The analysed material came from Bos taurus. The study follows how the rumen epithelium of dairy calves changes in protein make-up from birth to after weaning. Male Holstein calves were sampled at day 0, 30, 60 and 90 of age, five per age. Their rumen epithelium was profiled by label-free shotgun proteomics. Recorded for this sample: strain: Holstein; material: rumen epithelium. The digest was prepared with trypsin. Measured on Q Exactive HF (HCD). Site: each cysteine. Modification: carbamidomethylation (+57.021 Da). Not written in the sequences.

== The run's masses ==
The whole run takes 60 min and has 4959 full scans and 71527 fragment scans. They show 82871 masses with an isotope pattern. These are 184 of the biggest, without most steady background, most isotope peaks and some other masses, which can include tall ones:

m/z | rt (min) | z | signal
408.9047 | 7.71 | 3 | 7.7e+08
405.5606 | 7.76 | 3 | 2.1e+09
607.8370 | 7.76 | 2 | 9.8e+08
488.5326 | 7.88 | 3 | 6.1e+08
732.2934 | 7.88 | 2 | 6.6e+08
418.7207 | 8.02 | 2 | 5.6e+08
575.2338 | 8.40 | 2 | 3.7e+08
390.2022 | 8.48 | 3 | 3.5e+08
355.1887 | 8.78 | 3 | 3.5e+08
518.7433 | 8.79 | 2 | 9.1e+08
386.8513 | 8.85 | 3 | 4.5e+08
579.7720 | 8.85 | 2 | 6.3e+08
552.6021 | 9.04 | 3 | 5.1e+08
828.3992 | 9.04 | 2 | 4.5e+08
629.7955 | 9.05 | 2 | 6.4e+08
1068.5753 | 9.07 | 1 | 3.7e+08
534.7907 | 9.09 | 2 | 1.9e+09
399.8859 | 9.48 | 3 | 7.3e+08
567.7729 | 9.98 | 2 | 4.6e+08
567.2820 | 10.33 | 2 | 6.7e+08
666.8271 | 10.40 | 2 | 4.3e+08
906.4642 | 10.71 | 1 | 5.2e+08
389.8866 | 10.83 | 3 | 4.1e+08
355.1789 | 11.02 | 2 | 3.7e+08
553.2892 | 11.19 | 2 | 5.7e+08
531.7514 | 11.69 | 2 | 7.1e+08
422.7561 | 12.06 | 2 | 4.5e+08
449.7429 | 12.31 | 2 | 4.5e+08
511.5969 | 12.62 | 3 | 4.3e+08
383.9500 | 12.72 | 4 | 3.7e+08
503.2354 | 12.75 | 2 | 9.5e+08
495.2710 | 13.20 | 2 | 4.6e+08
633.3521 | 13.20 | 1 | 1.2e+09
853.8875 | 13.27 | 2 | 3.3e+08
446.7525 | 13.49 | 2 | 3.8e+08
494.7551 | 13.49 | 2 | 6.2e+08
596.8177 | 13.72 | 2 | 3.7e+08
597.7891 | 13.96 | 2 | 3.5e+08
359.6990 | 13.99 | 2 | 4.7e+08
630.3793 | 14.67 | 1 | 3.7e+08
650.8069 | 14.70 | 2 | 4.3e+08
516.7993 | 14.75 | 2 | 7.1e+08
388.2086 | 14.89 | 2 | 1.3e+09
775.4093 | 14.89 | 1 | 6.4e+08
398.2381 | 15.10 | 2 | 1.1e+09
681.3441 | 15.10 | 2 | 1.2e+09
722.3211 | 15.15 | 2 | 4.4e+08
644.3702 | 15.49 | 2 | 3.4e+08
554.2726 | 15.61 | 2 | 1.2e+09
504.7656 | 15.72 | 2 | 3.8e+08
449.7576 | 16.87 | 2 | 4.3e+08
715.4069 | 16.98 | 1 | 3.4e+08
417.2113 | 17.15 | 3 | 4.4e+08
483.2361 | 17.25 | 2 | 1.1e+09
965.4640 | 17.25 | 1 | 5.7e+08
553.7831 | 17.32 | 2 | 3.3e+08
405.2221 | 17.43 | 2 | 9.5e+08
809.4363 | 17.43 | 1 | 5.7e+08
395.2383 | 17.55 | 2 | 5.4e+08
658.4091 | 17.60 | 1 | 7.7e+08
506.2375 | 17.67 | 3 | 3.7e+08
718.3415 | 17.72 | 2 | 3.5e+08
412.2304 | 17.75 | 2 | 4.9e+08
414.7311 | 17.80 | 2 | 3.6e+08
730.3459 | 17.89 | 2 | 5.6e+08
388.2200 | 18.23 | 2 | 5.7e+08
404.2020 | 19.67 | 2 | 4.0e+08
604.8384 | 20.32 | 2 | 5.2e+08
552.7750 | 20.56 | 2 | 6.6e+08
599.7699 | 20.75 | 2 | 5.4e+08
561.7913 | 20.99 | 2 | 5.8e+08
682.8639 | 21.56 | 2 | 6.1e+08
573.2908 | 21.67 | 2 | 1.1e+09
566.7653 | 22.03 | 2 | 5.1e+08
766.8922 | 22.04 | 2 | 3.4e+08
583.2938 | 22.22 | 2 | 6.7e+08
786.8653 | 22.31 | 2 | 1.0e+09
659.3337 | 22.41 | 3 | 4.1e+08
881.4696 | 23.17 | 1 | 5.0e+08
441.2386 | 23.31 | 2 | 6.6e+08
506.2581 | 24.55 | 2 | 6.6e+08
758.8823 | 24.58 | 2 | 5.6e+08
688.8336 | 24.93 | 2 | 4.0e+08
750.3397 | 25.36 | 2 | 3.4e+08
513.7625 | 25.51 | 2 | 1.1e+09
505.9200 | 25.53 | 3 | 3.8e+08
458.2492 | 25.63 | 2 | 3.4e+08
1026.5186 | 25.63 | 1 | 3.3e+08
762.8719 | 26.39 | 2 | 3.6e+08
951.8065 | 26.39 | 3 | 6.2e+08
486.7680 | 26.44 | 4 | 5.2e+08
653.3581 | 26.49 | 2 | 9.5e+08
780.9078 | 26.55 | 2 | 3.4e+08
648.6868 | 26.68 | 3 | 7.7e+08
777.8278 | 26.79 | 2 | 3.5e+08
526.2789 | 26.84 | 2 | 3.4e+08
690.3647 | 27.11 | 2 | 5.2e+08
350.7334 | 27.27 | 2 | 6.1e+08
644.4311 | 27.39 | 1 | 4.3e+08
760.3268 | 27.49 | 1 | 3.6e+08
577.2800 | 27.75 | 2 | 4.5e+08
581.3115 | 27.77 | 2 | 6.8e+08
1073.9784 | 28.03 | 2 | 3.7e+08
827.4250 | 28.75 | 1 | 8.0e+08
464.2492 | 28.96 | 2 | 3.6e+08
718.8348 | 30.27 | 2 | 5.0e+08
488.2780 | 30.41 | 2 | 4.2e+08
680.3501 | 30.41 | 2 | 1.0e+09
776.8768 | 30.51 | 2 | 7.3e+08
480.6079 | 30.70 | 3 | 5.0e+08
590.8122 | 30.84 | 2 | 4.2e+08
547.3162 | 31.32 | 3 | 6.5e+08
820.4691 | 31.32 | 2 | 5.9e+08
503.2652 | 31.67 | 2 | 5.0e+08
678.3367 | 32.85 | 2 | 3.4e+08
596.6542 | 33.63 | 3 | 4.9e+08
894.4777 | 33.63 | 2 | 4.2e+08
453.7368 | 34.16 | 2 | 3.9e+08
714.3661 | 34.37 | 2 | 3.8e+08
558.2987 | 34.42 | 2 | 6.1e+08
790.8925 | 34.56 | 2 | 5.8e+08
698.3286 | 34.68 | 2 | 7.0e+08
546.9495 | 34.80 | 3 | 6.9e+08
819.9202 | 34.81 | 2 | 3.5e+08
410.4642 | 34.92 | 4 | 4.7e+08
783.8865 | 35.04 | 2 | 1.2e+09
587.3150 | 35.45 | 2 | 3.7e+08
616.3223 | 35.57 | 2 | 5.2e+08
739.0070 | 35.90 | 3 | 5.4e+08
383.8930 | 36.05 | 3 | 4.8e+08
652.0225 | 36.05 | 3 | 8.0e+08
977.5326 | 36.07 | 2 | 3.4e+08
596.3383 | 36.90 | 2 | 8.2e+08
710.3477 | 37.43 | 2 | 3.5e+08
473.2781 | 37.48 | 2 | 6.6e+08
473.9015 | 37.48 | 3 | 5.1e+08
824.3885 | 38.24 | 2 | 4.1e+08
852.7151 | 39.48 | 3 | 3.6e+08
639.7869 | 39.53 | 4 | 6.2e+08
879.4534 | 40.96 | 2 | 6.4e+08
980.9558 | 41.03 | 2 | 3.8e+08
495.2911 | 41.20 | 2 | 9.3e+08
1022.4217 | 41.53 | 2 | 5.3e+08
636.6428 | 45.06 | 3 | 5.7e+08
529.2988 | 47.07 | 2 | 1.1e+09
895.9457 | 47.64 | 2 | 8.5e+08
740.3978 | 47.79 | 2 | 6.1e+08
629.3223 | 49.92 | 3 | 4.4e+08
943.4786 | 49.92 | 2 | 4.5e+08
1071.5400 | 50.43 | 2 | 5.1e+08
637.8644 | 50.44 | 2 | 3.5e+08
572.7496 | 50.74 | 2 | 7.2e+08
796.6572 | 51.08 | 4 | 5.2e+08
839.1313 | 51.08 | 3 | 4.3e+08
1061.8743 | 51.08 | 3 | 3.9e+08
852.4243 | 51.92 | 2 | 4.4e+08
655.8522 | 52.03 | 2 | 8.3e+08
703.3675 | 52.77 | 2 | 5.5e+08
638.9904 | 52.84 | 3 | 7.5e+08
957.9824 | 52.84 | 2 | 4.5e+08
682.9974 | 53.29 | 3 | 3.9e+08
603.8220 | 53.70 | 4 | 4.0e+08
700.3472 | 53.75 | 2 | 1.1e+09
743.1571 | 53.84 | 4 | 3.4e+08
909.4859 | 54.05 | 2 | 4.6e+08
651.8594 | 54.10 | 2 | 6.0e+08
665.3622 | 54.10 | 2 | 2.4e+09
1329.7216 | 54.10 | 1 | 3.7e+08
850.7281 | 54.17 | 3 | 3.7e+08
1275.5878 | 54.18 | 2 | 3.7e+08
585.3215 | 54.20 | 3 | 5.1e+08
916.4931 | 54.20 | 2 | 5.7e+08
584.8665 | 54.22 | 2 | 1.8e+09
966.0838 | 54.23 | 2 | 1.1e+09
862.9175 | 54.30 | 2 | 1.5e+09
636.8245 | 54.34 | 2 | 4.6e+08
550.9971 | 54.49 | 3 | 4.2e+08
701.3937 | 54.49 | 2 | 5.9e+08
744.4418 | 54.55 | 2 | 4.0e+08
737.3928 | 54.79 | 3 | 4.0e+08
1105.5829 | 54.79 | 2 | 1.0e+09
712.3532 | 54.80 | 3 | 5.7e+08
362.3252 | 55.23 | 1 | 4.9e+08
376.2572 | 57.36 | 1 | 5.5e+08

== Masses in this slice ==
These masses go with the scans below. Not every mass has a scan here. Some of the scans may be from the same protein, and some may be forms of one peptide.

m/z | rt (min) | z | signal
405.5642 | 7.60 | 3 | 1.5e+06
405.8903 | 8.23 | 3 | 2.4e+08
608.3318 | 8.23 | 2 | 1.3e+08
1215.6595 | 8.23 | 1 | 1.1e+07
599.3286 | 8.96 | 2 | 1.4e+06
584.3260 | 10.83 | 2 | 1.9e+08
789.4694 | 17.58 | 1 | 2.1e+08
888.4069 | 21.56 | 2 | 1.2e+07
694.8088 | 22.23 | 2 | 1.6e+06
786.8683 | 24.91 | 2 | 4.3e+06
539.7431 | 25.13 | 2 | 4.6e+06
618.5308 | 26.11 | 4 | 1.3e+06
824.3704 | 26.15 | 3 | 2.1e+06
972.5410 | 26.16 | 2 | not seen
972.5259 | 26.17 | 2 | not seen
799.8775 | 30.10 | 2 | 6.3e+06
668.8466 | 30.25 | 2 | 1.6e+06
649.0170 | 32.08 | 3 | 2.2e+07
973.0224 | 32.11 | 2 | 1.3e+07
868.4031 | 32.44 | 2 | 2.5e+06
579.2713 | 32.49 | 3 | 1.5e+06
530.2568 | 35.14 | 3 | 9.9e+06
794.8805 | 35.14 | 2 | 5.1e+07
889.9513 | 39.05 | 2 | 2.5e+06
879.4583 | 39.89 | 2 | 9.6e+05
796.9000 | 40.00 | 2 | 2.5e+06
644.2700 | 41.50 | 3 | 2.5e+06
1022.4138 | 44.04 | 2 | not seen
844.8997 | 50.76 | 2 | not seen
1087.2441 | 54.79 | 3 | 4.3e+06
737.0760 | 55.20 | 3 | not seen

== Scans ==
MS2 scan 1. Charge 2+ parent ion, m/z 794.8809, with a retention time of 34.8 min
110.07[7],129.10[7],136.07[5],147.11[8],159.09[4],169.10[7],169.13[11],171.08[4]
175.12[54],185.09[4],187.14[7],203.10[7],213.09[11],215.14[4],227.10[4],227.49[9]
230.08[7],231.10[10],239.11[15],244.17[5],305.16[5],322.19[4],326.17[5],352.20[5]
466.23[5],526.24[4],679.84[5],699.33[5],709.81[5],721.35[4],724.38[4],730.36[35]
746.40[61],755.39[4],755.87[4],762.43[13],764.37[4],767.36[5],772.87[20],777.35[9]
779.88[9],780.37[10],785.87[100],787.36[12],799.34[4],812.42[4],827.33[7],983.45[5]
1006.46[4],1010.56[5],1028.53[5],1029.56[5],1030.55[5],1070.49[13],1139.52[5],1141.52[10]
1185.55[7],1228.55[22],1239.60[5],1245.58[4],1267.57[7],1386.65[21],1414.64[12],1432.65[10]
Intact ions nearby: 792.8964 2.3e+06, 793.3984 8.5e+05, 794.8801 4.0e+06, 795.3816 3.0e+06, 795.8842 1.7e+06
Fragment ions: y1 = 175.12, int TI-CO = 187.14, a2 = 203.10, b2-H2O = 213.09, int TI = 215.14, b2 = 231.10, y2-NH3 = 305.16, y2 = 322.19, b3-H2O = 326.17, y12 2+ = 679.84, y13 2+ = 730.36, y6 = 762.43, parent-H2O 2+ = 785.87, a8 = 799.34, b8 = 827.33, y8-NH3 = 983.45, y9-NH3 = 1070.49, b11 = 1139.52, y10-NH3 = 1141.52, y11-NH3 = 1228.55, y11 = 1245.58, b12 = 1267.57, a13 = 1386.65, b13 = 1414.64
Rank 1: ETISASSEQLAQFR, carrying a sodium ion in place of a proton (+21.982 Da) at an undetermined site
How sure: high
Protein: a variant or close relative of Carbonic anhydrase 1 (CA1, Q1LZA1)

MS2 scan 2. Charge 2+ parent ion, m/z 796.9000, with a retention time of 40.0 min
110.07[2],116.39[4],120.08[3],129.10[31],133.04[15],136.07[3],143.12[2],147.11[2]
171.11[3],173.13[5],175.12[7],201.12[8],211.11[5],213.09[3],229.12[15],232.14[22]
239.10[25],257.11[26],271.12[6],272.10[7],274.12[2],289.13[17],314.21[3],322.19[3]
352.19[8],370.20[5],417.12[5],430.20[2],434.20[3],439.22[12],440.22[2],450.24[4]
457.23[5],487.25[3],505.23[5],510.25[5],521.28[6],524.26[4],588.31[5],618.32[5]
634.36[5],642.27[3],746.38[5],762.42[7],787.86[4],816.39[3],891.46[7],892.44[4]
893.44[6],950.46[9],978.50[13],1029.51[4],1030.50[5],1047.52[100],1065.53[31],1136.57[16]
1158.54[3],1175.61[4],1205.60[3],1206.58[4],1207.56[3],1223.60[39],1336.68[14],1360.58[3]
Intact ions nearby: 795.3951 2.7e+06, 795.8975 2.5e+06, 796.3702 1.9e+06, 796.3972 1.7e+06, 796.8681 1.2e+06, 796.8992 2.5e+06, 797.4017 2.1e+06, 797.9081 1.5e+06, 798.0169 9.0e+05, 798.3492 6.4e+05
Against scan 1, the neutral mass is about 4.04 Da heavier. The peaks in common include that scan's y1, y2 and y6.
Fragment ions: imm(F) = 120.08, int IS-CO = 173.13, y1 = 175.12, int IS = 201.12, a2 = 229.12, b2-H2O = 239.10, b2 = 257.11, y2 = 322.19, b3-H2O = 352.19, b3 = 370.20, b4-H2O = 439.22, y3 = 450.24, b4 = 457.23, b5-H2O = 510.25, y4 = 521.28, y9-H2O 2+ = 524.26, y5 = 634.36, y6 = 762.42, y7 = 891.46, y8 = 978.50, y9-H2O = 1047.52, y9 = 1065.53, y10 = 1136.57, y11-H2O = 1205.60, y11-NH3 = 1206.58, y11 = 1223.60, y12 = 1336.68
Rank 1: (+26.02)-ETISASSEQLAQFR
How sure: high
Protein: a variant or close relative of Carbonic anhydrase 1 (CA1, Q1LZA1)

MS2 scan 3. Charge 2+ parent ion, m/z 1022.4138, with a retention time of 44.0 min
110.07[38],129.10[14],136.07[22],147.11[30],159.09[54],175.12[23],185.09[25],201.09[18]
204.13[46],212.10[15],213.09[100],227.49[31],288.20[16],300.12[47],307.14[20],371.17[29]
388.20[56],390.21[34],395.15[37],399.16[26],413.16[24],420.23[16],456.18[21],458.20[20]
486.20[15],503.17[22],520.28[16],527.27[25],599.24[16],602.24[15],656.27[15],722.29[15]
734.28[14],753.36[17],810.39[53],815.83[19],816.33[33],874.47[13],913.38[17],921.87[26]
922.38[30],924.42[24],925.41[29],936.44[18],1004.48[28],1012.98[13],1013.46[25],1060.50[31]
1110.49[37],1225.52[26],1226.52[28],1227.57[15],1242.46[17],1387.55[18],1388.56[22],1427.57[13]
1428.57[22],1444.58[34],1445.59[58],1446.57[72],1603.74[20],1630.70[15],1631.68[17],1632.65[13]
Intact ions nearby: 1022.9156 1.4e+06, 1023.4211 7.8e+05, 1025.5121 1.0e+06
Fragment ions: imm(H) = 110.07, y1-H2O = 129.10, imm(Y) = 136.07, y1 = 147.11, imm(W) = 159.09, int SP = 185.09, b2 = 201.09, y2 = 204.13, int PD = 213.09, int SPD = 300.12, y3 = 390.21, b4-H2O = 395.15, int PDW = 399.16, b4 = 413.16, int PDWG = 456.18, y4 = 527.27, b5 = 599.24, b6 = 656.27, y6 = 753.36, y7 = 810.39, y14 2+ = 816.33, y16-H2O 2+ = 913.38, y16 2+ = 922.38, y8 = 924.42, y10 = 1110.49, y11 = 1225.52, y11 iso1 = 1226.52, b13 = 1388.56, y13-H2O = 1427.57, y13-NH3 = 1428.57, y13 = 1445.59, y14 = 1631.68
Rank 1: (+42.01)-ASPDWGYDGENGPEHWGK
How sure: high
Protein: Carbonic anhydrase 1 (CA1, Q1LZA1)

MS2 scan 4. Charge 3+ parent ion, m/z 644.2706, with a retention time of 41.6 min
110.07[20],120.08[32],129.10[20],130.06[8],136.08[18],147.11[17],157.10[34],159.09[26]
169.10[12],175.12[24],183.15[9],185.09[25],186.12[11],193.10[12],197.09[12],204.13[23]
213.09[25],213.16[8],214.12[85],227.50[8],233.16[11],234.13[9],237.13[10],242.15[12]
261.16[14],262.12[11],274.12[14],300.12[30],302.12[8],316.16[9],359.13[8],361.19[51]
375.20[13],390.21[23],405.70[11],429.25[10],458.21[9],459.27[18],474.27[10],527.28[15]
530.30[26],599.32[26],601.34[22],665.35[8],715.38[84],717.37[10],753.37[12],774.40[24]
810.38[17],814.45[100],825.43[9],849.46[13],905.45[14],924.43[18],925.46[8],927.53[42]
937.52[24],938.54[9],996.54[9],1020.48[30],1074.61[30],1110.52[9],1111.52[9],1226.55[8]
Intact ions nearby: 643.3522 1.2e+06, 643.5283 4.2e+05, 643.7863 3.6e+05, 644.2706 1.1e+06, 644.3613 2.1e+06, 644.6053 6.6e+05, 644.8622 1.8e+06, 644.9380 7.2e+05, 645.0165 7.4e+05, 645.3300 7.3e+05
Against scan 3, the neutral mass is about 113.02 Da lighter. Recurring here: that scan's y1, y2, y3, y4, y6, y7 and y8.
Fragment ions: imm(H) = 110.07, y1-H2O = 129.10, imm(Y) = 136.08, y1 = 147.11, a2 = 157.10, imm(W) = 159.09, b2 = 185.09, y2-H2O = 186.12, y2 = 204.13, b3 = 300.12, int DWG = 359.13, y3 = 390.21, y7 2+ = 405.70, y4 = 527.28, y6 = 753.37, y7 = 810.38, y8 = 924.43
Rank 1: SPDWGYDGENGPEHWGK
How sure: very high
Protein: Carbonic anhydrase 1 (CA1, Q1LZA1)

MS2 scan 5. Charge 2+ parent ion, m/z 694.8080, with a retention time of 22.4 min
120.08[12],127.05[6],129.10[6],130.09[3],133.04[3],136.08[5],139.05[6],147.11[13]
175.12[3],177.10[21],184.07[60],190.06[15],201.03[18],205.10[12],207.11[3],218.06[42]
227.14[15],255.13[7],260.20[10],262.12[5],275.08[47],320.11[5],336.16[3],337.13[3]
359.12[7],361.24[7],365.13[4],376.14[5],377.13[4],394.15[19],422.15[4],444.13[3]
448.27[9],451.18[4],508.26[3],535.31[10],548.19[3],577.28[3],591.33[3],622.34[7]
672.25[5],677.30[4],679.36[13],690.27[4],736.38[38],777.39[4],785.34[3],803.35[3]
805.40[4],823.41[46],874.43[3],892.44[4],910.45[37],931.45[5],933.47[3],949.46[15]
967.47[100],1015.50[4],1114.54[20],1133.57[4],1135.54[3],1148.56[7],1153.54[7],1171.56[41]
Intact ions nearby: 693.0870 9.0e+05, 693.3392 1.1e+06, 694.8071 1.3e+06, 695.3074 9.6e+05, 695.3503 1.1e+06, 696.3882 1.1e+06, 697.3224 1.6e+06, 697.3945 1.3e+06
Fragment ions: imm(F) = 120.08, y1-H2O = 129.10, y1-NH3 = 130.09, imm(C(cam)) = 133.04, y1 = 147.11, int GF-CO = 177.10, a2 = 190.06, int GF = 205.10, b2 = 218.06, y2 = 260.20, int GFG = 262.12, b3 = 275.08, y3 = 361.24, int CGF = 365.13, a4 = 394.15, b4 = 422.15, y4 = 448.27, y5 = 535.31, b6-H2O = 548.19, y13-H2O 2+ = 577.28, y6 = 622.34, y7 = 679.36, y8 = 736.38, y9-H2O = 805.40, y9 = 823.41, y10-H2O = 892.44, y10 = 910.45, y11-H2O = 949.46, y11 = 967.47, y12 = 1114.54, y13-H2O = 1153.54, y13 = 1171.56
Rank 1: GCGFGSSGGSSSTIK
How sure: very high
Protein: KRT6A protein (KRT6A, A4FV94)

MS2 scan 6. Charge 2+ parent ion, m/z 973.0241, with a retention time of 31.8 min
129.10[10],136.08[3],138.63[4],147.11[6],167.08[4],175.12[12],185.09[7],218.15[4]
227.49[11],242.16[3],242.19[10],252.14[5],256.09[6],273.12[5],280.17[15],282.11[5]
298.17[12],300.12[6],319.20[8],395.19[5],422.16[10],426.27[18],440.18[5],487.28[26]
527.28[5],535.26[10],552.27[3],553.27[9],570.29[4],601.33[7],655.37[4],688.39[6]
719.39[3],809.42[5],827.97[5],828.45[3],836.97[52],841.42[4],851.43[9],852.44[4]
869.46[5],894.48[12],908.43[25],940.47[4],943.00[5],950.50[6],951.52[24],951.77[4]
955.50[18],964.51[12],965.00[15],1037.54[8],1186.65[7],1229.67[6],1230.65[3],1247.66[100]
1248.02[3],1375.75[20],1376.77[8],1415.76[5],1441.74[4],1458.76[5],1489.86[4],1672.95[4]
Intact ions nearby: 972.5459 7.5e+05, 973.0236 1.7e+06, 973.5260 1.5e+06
Fragment ions: y1-H2O = 129.10, imm(Y) = 136.08, y1 = 147.11, int PS-H2O = 167.08, int PS = 185.09, y2 = 218.15, int LK = 242.19, b2-NH3 = 256.09, b2 = 273.12, int PSL-H2O = 280.17, int DPS-H2O = 282.11, int PSL = 298.17, int DPS = 300.12, y3 = 319.20, int PSLK = 426.27, b4-NH3 = 440.18, y5 = 487.28, b5-H2O = 552.27, b5-NH3 = 553.27, b5 = 570.29, y6 = 601.33, y13 2+ = 688.39, y16-H2O 2+ = 827.97, y16-NH3 2+ = 828.45, y16 2+ = 836.97, y8 = 851.43, y17 2+ = 894.48, y9 = 950.50, parent-NH3 2+ = 964.51, y10 = 1037.54, y12-H2O = 1229.67, y12-NH3 = 1230.65, y12 = 1247.66, y13 = 1375.75, b13-NH3 = 1441.74, b13 = 1458.76, y16 = 1672.95
Rank 1: R(+0.98)DPSLKPLSVSYNPATAK
How sure: high
Protein: Carbonic anhydrase 1 (CA1, Q1LZA1)

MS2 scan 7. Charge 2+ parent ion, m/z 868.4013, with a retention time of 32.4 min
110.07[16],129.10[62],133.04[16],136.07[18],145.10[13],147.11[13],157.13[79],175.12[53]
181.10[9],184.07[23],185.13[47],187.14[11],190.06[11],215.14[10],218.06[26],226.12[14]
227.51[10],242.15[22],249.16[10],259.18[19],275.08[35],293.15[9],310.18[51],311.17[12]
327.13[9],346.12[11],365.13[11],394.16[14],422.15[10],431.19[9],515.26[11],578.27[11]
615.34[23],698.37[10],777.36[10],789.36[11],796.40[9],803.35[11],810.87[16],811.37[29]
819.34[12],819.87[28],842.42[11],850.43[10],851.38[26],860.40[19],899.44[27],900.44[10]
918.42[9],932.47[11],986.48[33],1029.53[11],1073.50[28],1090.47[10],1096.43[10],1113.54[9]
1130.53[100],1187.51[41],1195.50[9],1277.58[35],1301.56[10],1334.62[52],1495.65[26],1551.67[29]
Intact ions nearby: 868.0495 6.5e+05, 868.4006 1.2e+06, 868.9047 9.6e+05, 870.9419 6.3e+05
Fragment ions: imm(C(cam)) = 133.04, imm(Y) = 136.07, a2 = 157.13, b2 = 185.13, int TI-CO = 187.14, int GC-CO = 190.06, int TI = 215.14, int GC = 218.06, b3 = 242.15, int GCG = 275.08, y2-NH3 = 293.15, y2 = 310.18, int CGF = 365.13, int GCGF = 422.15, y6 = 698.37, b9-H2O = 819.34, y8 = 842.42, y9 = 899.44, y10 = 986.48, y11 = 1073.50, y12 = 1130.53, y14 = 1334.62, y16 = 1551.67
Rank 1: AIGCGFGSSGGSSSTIKY
How sure: very high
Protein: KRT6A protein (KRT6A, A4FV94)

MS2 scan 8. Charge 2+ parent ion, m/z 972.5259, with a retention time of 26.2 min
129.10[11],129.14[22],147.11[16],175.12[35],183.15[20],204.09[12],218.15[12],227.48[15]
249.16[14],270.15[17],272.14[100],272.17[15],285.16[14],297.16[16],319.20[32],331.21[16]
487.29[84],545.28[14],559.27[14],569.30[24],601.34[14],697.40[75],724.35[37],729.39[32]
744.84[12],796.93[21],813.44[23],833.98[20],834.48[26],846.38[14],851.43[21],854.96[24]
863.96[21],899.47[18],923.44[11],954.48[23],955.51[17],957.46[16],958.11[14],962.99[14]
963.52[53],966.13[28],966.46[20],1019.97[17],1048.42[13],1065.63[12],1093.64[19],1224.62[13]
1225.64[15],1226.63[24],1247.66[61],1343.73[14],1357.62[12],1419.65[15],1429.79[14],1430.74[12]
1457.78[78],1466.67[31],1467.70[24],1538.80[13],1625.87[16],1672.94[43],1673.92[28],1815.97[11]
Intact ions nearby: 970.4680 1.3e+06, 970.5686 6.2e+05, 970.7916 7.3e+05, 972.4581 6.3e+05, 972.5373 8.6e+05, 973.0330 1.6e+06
Relative to scan 6, this peptide measures about 1.00 Da lighter. Recurring here: that scan's y1, y2, y3, y5, y6, y8, y12 and y16. Shifted by that mass: scan 6's b5 to 569.30, b13 to 1457.78.
Fragment ions: y1-H2O = 129.10, y1 = 147.11, y2 = 218.15, int PAT = 270.15, b2 = 272.14, y3 = 319.20, y5 = 487.29, b5 = 569.30, y6 = 601.34, b6 = 697.40, b13 2+ = 729.39, b15 2+ = 813.44, y8 = 851.43, b16-H2O 2+ = 854.96, b16 2+ = 863.96, b17 2+ = 899.47, parent-H2O 2+ = 963.52, b10 = 1093.64, y12 = 1247.66, b12 = 1343.73, a13 = 1429.79, b13 = 1457.78, b15 = 1625.87, y16 = 1672.94
Rank 1: RDPSLKPLSVSYNPATAK
How sure: very high
Protein: Carbonic anhydrase 1 (CA1, Q1LZA1)

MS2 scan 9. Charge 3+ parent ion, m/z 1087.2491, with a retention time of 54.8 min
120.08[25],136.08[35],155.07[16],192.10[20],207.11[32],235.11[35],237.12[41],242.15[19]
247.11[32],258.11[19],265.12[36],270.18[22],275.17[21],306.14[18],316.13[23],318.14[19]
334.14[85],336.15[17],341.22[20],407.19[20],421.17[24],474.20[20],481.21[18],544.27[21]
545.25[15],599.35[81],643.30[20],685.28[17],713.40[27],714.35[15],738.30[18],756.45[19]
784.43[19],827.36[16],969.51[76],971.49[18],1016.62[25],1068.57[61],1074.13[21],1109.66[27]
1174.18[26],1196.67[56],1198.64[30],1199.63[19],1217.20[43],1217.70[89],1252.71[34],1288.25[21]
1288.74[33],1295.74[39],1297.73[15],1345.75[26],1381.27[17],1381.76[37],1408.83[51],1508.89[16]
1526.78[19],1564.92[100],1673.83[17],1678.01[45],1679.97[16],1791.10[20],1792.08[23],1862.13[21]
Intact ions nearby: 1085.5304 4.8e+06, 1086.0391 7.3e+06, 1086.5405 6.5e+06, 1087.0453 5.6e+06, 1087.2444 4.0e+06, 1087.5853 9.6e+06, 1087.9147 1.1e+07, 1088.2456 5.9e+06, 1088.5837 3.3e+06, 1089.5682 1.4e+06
Fragment ions: imm(F) = 120.08, imm(Y) = 136.08, int SF-CO = 207.11, int SF = 235.11, a2 = 237.12, int LQ = 242.15, b2-H2O = 247.11, int ADA = 258.11, b2 = 265.12, int IGV = 270.18, y2 = 275.17, int SFA = 306.14, int TSF-H2O = 318.14, b3-H2O = 334.14, int TSF = 336.15, int TSFA = 407.19, int SFAD = 421.17, b4-H2O = 481.21, y5 = 599.35, b6 = 685.28, y6 = 713.40, y7 = 784.43, b8 = 827.36, y9 = 969.51, y20 2+ = 1016.62, y10 = 1068.57, y21 2+ = 1074.13, y22 2+ = 1109.66, y11 = 1196.67, y24 2+ = 1217.20, y24 2+ iso1 = 1217.70, y25 2+ = 1252.71, y12 = 1295.74, y27 2+ = 1345.75, y28 2+ = 1381.27, y28 2+ iso1 = 1381.76, y13 = 1408.83, y15 = 1564.92, y16 = 1678.01, y17 = 1791.10, y18 = 1862.13
Rank 1: YTSFADAASQADGLALIGVLVKVGQANPNLQK
How sure: very high
Protein: a variant or close relative of Carbonic anhydrase 1 (CA1, Q1LZA1)

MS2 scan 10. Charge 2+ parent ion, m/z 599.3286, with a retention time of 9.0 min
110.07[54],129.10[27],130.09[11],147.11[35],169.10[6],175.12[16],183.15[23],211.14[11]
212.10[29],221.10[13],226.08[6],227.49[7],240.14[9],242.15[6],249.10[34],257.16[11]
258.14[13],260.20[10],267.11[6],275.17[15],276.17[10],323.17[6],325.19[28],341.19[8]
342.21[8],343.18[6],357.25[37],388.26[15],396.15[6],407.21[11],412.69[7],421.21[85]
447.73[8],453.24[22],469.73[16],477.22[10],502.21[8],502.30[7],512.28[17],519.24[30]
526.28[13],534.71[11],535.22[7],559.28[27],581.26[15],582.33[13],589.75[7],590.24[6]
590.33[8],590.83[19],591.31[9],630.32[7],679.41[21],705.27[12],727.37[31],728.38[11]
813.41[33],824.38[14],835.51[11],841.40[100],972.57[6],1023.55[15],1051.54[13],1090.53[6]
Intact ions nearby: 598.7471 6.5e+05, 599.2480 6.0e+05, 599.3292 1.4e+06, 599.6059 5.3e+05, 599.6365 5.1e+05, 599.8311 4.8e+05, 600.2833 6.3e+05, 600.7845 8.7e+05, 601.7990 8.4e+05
Fragment ions: imm(H) = 110.07, y1-H2O = 129.10, y1-NH3 = 130.09, y1 = 147.11, int PL-CO = 183.15, int PL = 211.14, b2 = 226.08, y2 = 260.20, int PPQ = 323.17, y3 = 357.25, b7-NH3 2+ = 412.69, b7 2+ = 421.21, b8 2+ = 469.73, b4-NH3 = 502.21, b4 = 519.24, b9 2+ = 526.28, parent-H2O 2+ = 590.33, y6 = 679.41, a7 = 813.41, b7-NH3 = 824.38, y7 = 835.51, b7 = 841.40, y8 = 972.57, a9 = 1023.55, b9 = 1051.54
Rank 1: (-17.03)-QNHRPPQPLK
How sure: very high
Protein: a variant or close relative of Carbonic anhydrase 1 (CA1, Q1LZA1)

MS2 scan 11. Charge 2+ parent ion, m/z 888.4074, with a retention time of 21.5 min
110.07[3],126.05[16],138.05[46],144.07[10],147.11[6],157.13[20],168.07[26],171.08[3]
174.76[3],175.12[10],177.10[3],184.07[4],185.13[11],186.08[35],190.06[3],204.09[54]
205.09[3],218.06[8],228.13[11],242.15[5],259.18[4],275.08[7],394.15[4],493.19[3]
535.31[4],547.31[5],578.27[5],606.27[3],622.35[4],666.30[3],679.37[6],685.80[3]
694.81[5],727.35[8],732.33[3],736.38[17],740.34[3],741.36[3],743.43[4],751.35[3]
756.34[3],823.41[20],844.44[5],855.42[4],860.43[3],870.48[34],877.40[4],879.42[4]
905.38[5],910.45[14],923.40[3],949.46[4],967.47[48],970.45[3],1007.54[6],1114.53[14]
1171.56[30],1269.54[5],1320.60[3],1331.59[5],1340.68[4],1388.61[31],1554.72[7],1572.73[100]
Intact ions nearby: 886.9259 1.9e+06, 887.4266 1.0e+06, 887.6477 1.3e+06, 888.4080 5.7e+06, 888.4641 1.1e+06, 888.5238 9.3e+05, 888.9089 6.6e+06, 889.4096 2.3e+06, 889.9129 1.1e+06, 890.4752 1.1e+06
Fragment ions: ox HexNAc fragment = 138.05, ox HexNAc fragment = 144.07, y1 = 147.11, a2 = 157.13, ox HexNAc-2H2O = 168.07, b2 = 185.13, ox HexNAc-H2O = 186.08, int GC-CO = 190.06, ox HexNAc = 204.09, int GC = 218.06, b3 = 242.15, int GCG = 275.08, y5 = 535.31, a6 = 578.27, b6 = 606.27, y6 = 622.35, y14 2+ = 666.30, y7 = 679.37, y15-H2O 2+ = 685.80, y15 2+ = 694.81, y8 = 736.38, y16 2+ = 751.35, y9 = 823.41, y10 = 910.45, y11-H2O = 949.46, y11 = 967.47, y12 = 1114.53, y13 = 1171.56, y14 = 1331.59, y15 = 1388.61, Y0 = 1572.73
Rank 1: AIGCGFGSSGGSSSTIK plus O-linked sugar of composition HexNAc1 (+203.079 Da), site not determined
How sure: high
Protein: KRT6A protein (KRT6A, A4FV94)

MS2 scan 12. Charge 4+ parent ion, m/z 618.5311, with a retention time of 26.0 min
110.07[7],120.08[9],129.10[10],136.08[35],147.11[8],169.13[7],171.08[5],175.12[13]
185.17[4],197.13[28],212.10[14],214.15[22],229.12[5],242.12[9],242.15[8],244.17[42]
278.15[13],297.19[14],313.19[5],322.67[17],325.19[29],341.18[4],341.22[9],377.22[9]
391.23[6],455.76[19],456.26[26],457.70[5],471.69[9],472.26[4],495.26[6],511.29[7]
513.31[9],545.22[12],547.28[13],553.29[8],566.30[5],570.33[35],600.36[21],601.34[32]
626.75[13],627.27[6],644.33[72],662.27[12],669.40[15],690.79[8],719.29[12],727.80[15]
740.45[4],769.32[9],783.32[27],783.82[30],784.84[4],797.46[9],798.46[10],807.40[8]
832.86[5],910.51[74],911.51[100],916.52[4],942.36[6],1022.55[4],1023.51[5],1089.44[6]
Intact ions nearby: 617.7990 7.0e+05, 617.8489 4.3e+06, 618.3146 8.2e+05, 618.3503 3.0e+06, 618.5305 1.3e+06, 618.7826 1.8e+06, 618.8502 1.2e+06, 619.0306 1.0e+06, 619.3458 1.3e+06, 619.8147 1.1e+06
Fragment ions: imm(H) = 110.07, imm(F) = 120.08, imm(Y) = 136.08, y1 = 175.12, y6 2+ = 322.67, b7 2+ = 471.69, b8 2+ = 545.22, y5 = 547.28, b9 2+ = 626.75, b5-H2O = 627.27, y6 = 644.33, b10 2+ = 662.27, b11 2+ = 690.79, b12 2+ = 719.29, b13 2+ = 783.32, b13 2+ iso1 = 783.82, y7 = 807.40, b14 2+ = 832.86, b7 = 942.36, b8 = 1089.44
Rank 1: TREEECHFYAGGQVYPGEVSR
How sure: very high
Protein: Peroxiredoxin-4 (PRDX4, Q9BGI2)

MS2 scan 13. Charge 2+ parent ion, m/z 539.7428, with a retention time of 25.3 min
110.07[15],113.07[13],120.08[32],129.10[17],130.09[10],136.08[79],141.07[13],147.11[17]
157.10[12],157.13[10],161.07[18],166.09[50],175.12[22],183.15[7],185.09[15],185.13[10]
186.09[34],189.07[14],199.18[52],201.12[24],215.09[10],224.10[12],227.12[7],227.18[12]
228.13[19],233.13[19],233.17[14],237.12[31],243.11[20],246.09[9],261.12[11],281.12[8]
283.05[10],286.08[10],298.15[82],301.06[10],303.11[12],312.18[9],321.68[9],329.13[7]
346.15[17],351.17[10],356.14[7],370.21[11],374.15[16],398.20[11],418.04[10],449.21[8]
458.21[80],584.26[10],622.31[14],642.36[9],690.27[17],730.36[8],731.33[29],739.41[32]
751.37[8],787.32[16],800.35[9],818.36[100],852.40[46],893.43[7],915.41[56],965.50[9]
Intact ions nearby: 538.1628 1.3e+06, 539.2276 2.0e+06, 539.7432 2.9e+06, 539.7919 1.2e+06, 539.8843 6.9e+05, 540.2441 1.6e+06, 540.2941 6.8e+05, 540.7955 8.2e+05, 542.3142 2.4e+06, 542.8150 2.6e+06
Fragment ions: imm(F) = 120.08, y1-H2O = 129.10, y1-NH3 = 130.09, imm(Y) = 136.08, y1 = 147.11, a2 = 233.13, b2 = 261.12, y9-H2O 2+ = 449.21, y9 2+ = 458.21, y6 = 584.26, y7 = 731.33, y8-H2O = 800.35, y8 = 818.36, y9 = 915.41
Rank 1: YPSFADAASK plus a sodium ion in place of a proton (+21.982 Da), site not determined
How sure: high
Protein: a variant or close relative of Carbonic anhydrase 1 (CA1, Q1LZA1)

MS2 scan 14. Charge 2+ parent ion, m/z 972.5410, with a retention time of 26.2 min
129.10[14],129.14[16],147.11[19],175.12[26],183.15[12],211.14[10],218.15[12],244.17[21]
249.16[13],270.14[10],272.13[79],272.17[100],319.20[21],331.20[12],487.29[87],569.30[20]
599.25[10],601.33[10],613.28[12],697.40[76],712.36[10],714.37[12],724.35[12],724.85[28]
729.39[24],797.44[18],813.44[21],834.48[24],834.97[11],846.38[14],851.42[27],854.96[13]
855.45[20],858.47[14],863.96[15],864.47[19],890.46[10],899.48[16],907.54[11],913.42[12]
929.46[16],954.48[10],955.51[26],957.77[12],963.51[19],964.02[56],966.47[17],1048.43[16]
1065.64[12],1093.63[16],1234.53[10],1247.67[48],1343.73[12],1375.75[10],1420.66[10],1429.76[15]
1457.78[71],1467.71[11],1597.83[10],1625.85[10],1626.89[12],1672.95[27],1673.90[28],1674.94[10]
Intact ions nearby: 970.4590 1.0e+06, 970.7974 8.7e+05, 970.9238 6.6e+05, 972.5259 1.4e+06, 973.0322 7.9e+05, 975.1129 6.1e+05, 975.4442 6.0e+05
Same precursor as scan 8 and at about the same time. Recurring here: scan 8's y1, y2, y3, y5, y6, y8, y12 and y16.
Fragment ions: y1-H2O = 129.10, y1 = 147.11, int PL-CO = 183.15, int PL = 211.14, y2 = 218.15, int PAT = 270.14, b2 = 272.13, y3 = 319.20, y5 = 487.29, b5 = 569.30, y6 = 601.33, b6 = 697.40, b13 2+ = 729.39, b15 2+ = 813.44, y8 = 851.42, b16-H2O 2+ = 854.96, b16-NH3 2+ = 855.45, b16 2+ = 863.96, b16 2+ iso1 = 864.47, b17-H2O 2+ = 890.46, b17 2+ = 899.48, b8 = 907.54, parent-H2O 2+ = 963.51, parent-NH3 2+ = 964.02, a10 = 1065.64, b10 = 1093.63, y12 = 1247.67, b12 = 1343.73, y13 = 1375.75, b13 = 1457.78, b15 = 1625.85, y16 = 1672.95
Rank 1: RDPSLKPLSVSYNPATAK
How sure: high
Protein: Carbonic anhydrase 1 (CA1, Q1LZA1)

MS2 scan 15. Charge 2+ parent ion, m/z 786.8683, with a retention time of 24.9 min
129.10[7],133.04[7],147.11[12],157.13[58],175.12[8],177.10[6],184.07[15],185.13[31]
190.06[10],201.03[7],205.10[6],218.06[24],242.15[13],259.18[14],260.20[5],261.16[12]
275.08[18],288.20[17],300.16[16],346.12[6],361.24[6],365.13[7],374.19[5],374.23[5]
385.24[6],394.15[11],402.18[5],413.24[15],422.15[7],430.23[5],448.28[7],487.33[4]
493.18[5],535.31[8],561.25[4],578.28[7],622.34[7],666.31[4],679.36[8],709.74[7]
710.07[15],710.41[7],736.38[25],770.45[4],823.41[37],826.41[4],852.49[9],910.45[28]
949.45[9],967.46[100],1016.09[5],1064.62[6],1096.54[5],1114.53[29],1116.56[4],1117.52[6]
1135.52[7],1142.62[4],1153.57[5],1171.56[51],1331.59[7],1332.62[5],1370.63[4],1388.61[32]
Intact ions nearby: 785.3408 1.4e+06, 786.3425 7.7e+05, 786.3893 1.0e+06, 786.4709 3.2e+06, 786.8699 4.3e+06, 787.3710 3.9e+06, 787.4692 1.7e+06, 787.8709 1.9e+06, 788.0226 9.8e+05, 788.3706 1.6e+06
Relative to scan 7, this peptide measures about 163.07 Da lighter. The peaks in common include that scan's b2 and b3. Moved by the same mass: scan 7's y2 to 147.11 (y1 here), y6 to 535.31 (y5 here), y8 to 679.36 (y7 here), y9 to 736.38 (y8 here), y10 to 823.41 (y9 here).
Fragment ions: y1-H2O = 129.10, imm(C(cam)) = 133.04, y1 = 147.11, a2 = 157.13, int GF-CO = 177.10, b2 = 185.13, int GC-CO = 190.06, int GF = 205.10, int GC = 218.06, b3 = 242.15, y2 = 260.20, int GCG = 275.08, y3 = 361.24, int CGF = 365.13, b4 = 402.18, int GCGF = 422.15, y4 = 448.28, y5 = 535.31, y6 = 622.34, y7 = 679.36, y8 = 736.38, y9 = 823.41, y10 = 910.45, y11-H2O = 949.45, y11 = 967.46, y12 = 1114.53, y13 = 1171.56, y14 = 1331.59, y15 = 1388.61
Rank 1: AIGCGFGSSGGSSSTIK
How sure: very high
Protein: KRT6A protein (KRT6A, A4FV94)

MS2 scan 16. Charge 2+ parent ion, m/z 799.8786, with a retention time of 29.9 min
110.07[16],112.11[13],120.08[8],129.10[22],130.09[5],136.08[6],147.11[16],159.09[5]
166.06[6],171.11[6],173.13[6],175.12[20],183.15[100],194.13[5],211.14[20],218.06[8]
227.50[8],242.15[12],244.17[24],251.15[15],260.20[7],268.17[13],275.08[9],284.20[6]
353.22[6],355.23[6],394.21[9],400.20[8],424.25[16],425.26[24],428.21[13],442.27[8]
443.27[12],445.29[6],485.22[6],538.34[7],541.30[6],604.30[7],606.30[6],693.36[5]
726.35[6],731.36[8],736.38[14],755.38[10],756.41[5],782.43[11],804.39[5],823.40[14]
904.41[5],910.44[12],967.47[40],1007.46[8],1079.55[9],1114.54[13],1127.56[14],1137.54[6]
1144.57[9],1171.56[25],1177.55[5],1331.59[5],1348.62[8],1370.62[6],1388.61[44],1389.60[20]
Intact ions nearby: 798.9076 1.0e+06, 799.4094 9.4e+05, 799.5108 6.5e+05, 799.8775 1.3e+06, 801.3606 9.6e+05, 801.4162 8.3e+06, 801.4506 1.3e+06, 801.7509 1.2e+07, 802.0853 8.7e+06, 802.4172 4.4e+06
Compared with scan 15, this peptide measures about 26.02 Da heavier. Recurring here: scan 15's y8, y9, y10, y11, y12, y13, y14 and y15. Moved by the same mass: scan 15's b2 to 211.14, b3 to 268.17.
Fragment ions: imm(F) = 120.08, y1-H2O = 129.10, y1-NH3 = 130.09, y1 = 147.11, int IG = 171.11, a2 = 183.15, b2 = 211.14, int GC = 218.06, y2 = 260.20, b3 = 268.17, int GCG = 275.08, b5 = 485.22, y8 = 736.38, y9 = 823.40, y10 = 910.44, y11 = 967.47, y12 = 1114.54, y13 = 1171.56, y14 = 1331.59, y15 = 1388.61
Rank 1: (+26.02)-AIGCGFGSSGGSSSTIK
How sure: moderate
Protein: KRT6A protein (KRT6A, A4FV94), if the peptide is right

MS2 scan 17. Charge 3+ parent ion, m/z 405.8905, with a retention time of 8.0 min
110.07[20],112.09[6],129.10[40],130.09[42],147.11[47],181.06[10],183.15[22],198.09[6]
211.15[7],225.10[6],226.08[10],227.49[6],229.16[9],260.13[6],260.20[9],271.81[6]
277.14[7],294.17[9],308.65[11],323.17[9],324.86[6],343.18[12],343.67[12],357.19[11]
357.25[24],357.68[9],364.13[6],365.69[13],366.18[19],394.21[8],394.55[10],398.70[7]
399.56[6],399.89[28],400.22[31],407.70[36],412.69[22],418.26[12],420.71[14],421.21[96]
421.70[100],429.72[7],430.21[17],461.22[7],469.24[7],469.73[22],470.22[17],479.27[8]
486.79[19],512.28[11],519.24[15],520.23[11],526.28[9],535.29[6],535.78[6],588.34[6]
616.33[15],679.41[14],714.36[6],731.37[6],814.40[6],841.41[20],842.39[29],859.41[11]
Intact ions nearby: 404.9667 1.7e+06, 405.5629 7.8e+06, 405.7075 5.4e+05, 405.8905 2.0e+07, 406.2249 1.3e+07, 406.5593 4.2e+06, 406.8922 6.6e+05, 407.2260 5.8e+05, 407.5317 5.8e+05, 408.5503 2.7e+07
Compared with scan 10, the neutral mass is about 18.01 Da heavier. Shared peaks include scan 10's y1, y2, y3 and y6. Shifted by that mass, divided by the ion's charge: that scan's b7 to 859.41, b7 2+ to 430.21.
Fragment ions: imm(H) = 110.07, imm(R-NH3) = 112.09, y1-H2O = 129.10, y1-NH3 = 130.09, y1 = 147.11, b2-H2O = 226.08, b4-H2O 2+ = 260.13, y2 = 260.20, int HR = 294.17, b5-H2O 2+ = 308.65, int PPQ = 323.17, y8 3+ = 324.86, y3 = 357.25, b6-NH3 2+ = 357.68, b3-NH3 = 364.13, b6 2+ = 366.18, parent-H2O 3+ = 399.89, parent-NH3 3+ = 400.22, y7 2+ = 418.26, b7-H2O 2+ = 421.21, b7-NH3 2+ = 421.70, b7 2+ = 430.21, b8-H2O 2+ = 469.73, b8-NH3 2+ = 470.22, int RPPQ = 479.27, y8 2+ = 486.79, b4-H2O = 519.24, b4-NH3 = 520.23, b9-H2O 2+ = 526.28, y9-NH3 2+ = 535.78, y6 = 679.41, b6 = 731.37, b7-H2O = 841.41, b7-NH3 = 842.39, b7 = 859.41
Rank 1: QN(+0.98)HRPPQPLK
How sure: high
Other candidates: Q(+0.98)NHRPPQPLK - very low
The peaks do not settle the modification site.
Protein: a variant or close relative of Carbonic anhydrase 1 (CA1, Q1LZA1)

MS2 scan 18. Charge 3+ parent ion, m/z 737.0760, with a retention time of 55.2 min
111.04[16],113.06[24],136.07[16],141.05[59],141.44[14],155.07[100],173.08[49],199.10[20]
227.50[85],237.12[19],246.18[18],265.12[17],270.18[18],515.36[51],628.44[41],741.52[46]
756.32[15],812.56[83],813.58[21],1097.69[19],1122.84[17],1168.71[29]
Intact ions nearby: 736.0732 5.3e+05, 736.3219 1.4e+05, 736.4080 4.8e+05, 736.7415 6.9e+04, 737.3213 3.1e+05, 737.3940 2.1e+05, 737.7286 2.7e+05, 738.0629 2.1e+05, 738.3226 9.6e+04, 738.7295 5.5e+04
Fragment ions: imm(Y) = 136.07, y2 = 246.18, int IGV = 270.18, y5 = 515.36, y6 = 628.44, y7 = 741.52, y8 = 812.56, y11 = 1097.69, y12 = 1168.71
Rank 1: YPSFADAASKADGLALIGVLVK as its M+3 isotope
How sure: high
Protein: a variant or close relative of Carbonic anhydrase 1 (CA1, Q1LZA1)

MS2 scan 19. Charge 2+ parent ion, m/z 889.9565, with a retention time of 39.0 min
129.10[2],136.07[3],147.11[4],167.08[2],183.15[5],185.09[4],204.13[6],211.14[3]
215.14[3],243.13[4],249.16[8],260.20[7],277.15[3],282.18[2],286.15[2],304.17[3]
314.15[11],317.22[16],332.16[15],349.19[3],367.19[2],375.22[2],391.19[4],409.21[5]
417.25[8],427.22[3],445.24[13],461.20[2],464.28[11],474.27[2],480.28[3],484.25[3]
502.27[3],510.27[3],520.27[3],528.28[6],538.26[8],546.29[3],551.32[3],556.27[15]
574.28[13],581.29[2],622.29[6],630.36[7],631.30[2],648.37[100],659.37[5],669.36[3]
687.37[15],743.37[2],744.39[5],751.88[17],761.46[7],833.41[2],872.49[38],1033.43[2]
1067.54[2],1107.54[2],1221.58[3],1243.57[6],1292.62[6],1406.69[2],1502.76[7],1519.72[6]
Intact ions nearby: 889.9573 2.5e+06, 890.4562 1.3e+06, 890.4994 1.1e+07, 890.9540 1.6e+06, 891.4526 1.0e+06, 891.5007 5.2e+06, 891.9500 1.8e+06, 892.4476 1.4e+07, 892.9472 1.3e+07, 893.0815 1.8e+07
Fragment ions: imm(Y) = 136.07, y1 = 147.11, a2 = 249.16, y2 = 260.20, b2 = 277.15, y14-NH3 2+ = 743.37, y14 2+ = 751.88, y15 2+ = 833.41, b10-H2O = 1067.54, y10 = 1107.54, y11 = 1221.58, y12 = 1292.62, y14 = 1502.76, b14 = 1519.72
Rank 1: LYPIANGNNQSPIDIK plus a sodium ion in place of a proton (+21.982 Da), site not determined
How sure: low
Protein: Carbonic anhydrase 1 (CA1, Q1LZA1), if the peptide is right

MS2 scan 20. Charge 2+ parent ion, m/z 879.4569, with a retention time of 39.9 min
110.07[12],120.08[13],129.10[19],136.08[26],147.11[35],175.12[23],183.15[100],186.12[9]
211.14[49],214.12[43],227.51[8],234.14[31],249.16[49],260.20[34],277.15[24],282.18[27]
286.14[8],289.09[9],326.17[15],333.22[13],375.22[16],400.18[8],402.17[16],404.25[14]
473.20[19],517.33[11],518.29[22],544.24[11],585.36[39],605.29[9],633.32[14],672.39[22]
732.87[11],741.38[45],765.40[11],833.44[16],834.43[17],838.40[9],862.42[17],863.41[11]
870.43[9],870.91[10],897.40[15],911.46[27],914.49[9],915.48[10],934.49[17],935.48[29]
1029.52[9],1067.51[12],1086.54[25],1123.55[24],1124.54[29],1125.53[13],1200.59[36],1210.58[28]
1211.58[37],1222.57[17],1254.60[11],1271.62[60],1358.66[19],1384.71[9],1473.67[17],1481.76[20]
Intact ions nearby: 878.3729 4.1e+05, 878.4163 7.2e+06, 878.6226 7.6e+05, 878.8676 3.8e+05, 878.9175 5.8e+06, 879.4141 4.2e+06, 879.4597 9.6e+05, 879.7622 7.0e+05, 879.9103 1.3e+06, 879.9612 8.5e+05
Fragment ions: y1-H2O = 129.10, imm(Y) = 136.08, y1 = 147.11, a2 = 249.16, y2 = 260.20, b2 = 277.15, int PIA = 282.18, int PID = 326.17, y3 = 375.22, y5 = 585.36, y6 = 672.39, y14-NH3 2+ = 732.87, y14 2+ = 741.38, y8 = 915.48, y9 = 1029.52, y11 = 1200.59, y12-NH3 = 1254.60, y12 = 1271.62, y13 = 1384.71, y14 = 1481.76
Rank 1: LYPIANGNN(+0.98)QSPIDIK
How sure: low
Other candidates: LYPIANGN(+0.98)NQSPIDIK - low; LYPIANGNNQ(+0.98)SPIDIK - very low
The peaks do not settle the modification site.
Protein: Carbonic anhydrase 1 (CA1, Q1LZA1)

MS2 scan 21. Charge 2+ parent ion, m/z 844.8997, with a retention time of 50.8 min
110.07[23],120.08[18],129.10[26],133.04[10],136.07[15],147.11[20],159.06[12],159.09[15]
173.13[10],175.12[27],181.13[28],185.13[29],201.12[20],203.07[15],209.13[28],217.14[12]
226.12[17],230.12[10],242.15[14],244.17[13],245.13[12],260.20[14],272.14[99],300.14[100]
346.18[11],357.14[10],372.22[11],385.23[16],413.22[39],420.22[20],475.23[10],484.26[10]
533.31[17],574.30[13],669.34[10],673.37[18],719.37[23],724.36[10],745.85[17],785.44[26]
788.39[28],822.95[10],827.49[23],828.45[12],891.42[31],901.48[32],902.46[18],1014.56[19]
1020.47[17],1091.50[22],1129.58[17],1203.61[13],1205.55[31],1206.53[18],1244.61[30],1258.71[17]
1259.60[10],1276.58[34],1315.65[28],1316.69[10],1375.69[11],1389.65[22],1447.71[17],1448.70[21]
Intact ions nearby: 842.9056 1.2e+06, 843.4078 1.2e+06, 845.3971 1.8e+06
Fragment ions: y1-H2O = 129.10, imm(C(cam)) = 133.04, y1 = 147.11, a1 = 159.06, int LA = 185.13, y2 = 260.20, a2 = 272.14, b2 = 300.14, a3 = 385.23, b3 = 413.22, y3 = 420.22, b4 = 484.26, y4 = 533.31, b6 = 669.34, y6 = 719.37, y8 = 891.42, y9 = 1020.47, y10 = 1091.50, y11 = 1205.55, y12 = 1276.58, y13 = 1389.65
Rank 1: (+26.02)-CLLANAEGDGELCIK
How sure: high
Protein: a variant or close relative of Carbonic anhydrase 1 (CA1, Q1LZA1)

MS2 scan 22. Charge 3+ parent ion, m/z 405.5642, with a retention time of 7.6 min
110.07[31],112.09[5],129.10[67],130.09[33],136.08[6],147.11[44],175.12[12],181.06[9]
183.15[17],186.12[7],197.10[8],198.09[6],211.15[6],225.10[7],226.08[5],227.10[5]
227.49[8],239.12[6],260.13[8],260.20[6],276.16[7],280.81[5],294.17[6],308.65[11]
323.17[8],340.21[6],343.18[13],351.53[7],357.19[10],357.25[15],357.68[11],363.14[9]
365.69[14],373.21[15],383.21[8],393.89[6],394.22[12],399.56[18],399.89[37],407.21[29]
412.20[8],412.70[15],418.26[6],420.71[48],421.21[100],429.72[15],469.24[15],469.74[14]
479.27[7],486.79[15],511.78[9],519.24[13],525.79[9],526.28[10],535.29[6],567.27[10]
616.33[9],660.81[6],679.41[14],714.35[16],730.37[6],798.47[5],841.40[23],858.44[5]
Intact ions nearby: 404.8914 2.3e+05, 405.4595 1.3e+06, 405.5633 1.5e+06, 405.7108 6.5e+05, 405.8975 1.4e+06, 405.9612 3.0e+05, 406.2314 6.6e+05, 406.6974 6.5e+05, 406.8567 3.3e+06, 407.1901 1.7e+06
Against scan 17, the neutral mass is about 0.98 Da lighter. Shared peaks include scan 17's y1, y2, y3, y6, y7 2+ and y8 2+. Moved by the same mass, divided by the ion's charge: scan 17's b6 2+ to 365.69, b7 to 858.44, b7 2+ to 429.72.
Fragment ions: imm(H) = 110.07, imm(R-NH3) = 112.09, y1-H2O = 129.10, y1-NH3 = 130.09, y1 = 147.11, int PL-CO = 183.15, int PL = 211.15, b2-H2O = 225.10, b2-NH3 = 226.08, b4-NH3 2+ = 260.13, y2 = 260.20, int HR = 294.17, b5-NH3 2+ = 308.65, int PPQ = 323.17, y6 2+ = 340.21, y3 = 357.25, b3-NH3 = 363.14, b6 2+ = 365.69, parent-H2O 3+ = 399.56, parent-NH3 3+ = 399.89, y7 2+ = 418.26, b7-H2O 2+ = 420.71, b7-NH3 2+ = 421.21, b7 2+ = 429.72, b8-H2O 2+ = 469.24, b8-NH3 2+ = 469.74, int RPPQ = 479.27, y8 2+ = 486.79, b4-NH3 = 519.24, b9-H2O 2+ = 525.79, b9-NH3 2+ = 526.28, y9-NH3 2+ = 535.29, y6 = 679.41, b6 = 730.37, b7-NH3 = 841.40, b7 = 858.44
Rank 1: QNHRPPQPLK
How sure: very high
Protein: a variant or close relative of Carbonic anhydrase 1 (CA1, Q1LZA1)

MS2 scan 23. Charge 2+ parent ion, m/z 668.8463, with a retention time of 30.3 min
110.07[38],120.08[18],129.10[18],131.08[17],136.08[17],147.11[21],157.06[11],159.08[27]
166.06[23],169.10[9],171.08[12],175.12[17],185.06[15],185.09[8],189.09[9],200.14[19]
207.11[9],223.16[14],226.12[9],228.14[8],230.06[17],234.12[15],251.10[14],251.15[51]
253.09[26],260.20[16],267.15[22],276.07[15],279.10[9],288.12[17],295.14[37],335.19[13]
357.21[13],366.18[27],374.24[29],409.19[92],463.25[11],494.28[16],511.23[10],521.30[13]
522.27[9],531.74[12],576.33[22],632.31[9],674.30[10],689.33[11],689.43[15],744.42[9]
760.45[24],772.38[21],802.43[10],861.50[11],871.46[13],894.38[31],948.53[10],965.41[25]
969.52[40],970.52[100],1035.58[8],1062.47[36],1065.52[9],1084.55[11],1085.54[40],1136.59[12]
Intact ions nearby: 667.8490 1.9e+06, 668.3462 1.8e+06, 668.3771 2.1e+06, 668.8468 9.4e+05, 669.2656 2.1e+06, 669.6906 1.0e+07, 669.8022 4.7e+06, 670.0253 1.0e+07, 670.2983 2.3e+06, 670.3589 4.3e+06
Fragment ions: imm(F) = 120.08, y1 = 175.12, y9 = 1065.52, y10 = 1136.59
Rank 1: ISASSEQLAQFR
How sure: low
Protein: a variant or close relative of Carbonic anhydrase 1 (CA1, Q1LZA1), if the peptide is right

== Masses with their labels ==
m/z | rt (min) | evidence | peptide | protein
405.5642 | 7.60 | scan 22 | QNHRPPQPLK | a variant or close relative of CA1
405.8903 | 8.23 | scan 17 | QN(+0.98)HRPPQPLK (site uncertain) | a variant or close relative of CA1
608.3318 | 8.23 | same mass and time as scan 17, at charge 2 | QN(+0.98)HRPPQPLK (site uncertain) | a variant or close relative of CA1
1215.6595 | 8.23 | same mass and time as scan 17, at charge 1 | QN(+0.98)HRPPQPLK (site uncertain) | a variant or close relative of CA1
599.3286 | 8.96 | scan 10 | (-17.03)-QNHRPPQPLK | a variant or close relative of CA1
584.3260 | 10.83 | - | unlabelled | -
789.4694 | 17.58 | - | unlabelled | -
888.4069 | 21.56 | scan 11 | AIGCGFGSSGGSSSTIK with O-linked sugar of composition HexNAc1 (+203.079 Da); the site is not settled | KRT6A
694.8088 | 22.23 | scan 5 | GCGFGSSGGSSSTIK | KRT6A
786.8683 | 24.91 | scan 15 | AIGCGFGSSGGSSSTIK | KRT6A
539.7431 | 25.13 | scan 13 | YPSFADAASK plus a sodium ion in place of a proton (+21.982 Da), site not determined | a variant or close relative of CA1
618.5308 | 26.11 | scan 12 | TREEECHFYAGGQVYPGEVSR | PRDX4
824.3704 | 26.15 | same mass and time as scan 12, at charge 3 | TREEECHFYAGGQVYPGEVSR | PRDX4
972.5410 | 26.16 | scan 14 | RDPSLKPLSVSYNPATAK | CA1
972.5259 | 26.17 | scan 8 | RDPSLKPLSVSYNPATAK | CA1
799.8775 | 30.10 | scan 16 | (+26.02)-AIGCGFGSSGGSSSTIK (uncertain) | KRT6A, if the peptide is right
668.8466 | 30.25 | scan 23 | ISASSEQLAQFR (only a guess) | a variant or close relative of CA1, if the peptide is right
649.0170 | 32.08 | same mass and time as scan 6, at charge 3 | R(+0.98)DPSLKPLSVSYNPATAK | CA1
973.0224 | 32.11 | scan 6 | R(+0.98)DPSLKPLSVSYNPATAK | CA1
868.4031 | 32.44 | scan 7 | AIGCGFGSSGGSSSTIKY | KRT6A
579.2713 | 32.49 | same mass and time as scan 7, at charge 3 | AIGCGFGSSGGSSSTIKY | KRT6A
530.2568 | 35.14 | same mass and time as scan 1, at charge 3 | ETISASSEQLAQFR plus a sodium ion in place of a proton (+21.982 Da), site not determined | a variant or close relative of CA1
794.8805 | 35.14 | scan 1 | ETISASSEQLAQFR, carrying a sodium ion in place of a proton (+21.982 Da) at an undetermined site | a variant or close relative of CA1
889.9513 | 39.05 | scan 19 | LYPIANGNNQSPIDIK with a sodium ion in place of a proton (+21.982 Da); the site is not settled (only a guess) | CA1, if the peptide is right
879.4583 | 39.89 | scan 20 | LYPIANGNN(+0.98)QSPIDIK (site uncertain) | CA1
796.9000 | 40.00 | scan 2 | (+26.02)-ETISASSEQLAQFR | a variant or close relative of CA1
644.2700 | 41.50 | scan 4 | SPDWGYDGENGPEHWGK | CA1
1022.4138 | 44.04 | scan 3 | (+42.01)-ASPDWGYDGENGPEHWGK | CA1
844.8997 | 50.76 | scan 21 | (+26.02)-CLLANAEGDGELCIK | a variant or close relative of CA1
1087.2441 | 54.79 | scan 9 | YTSFADAASQADGLALIGVLVKVGQANPNLQK | a variant or close relative of CA1
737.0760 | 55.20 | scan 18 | YPSFADAASKADGLALIGVLVK as its M+3 isotope | a variant or close relative of CA1

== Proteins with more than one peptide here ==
- Scans 1, 2, 3, 4, 6, 8, 9, 10, 13, 14, 17, 18, 20, 21 and 22: 10 peptides of Carbonic anhydrase 1 (CA1, Q1LZA1) or of its close relatives. Scans 19 and 23 may belong here too.
- Scans 5, 7, 11 and 15: 3 peptides of KRT6A protein (KRT6A, A4FV94). These scans cover residues 540-557 of its 571 residues. Scan 16 may belong here too.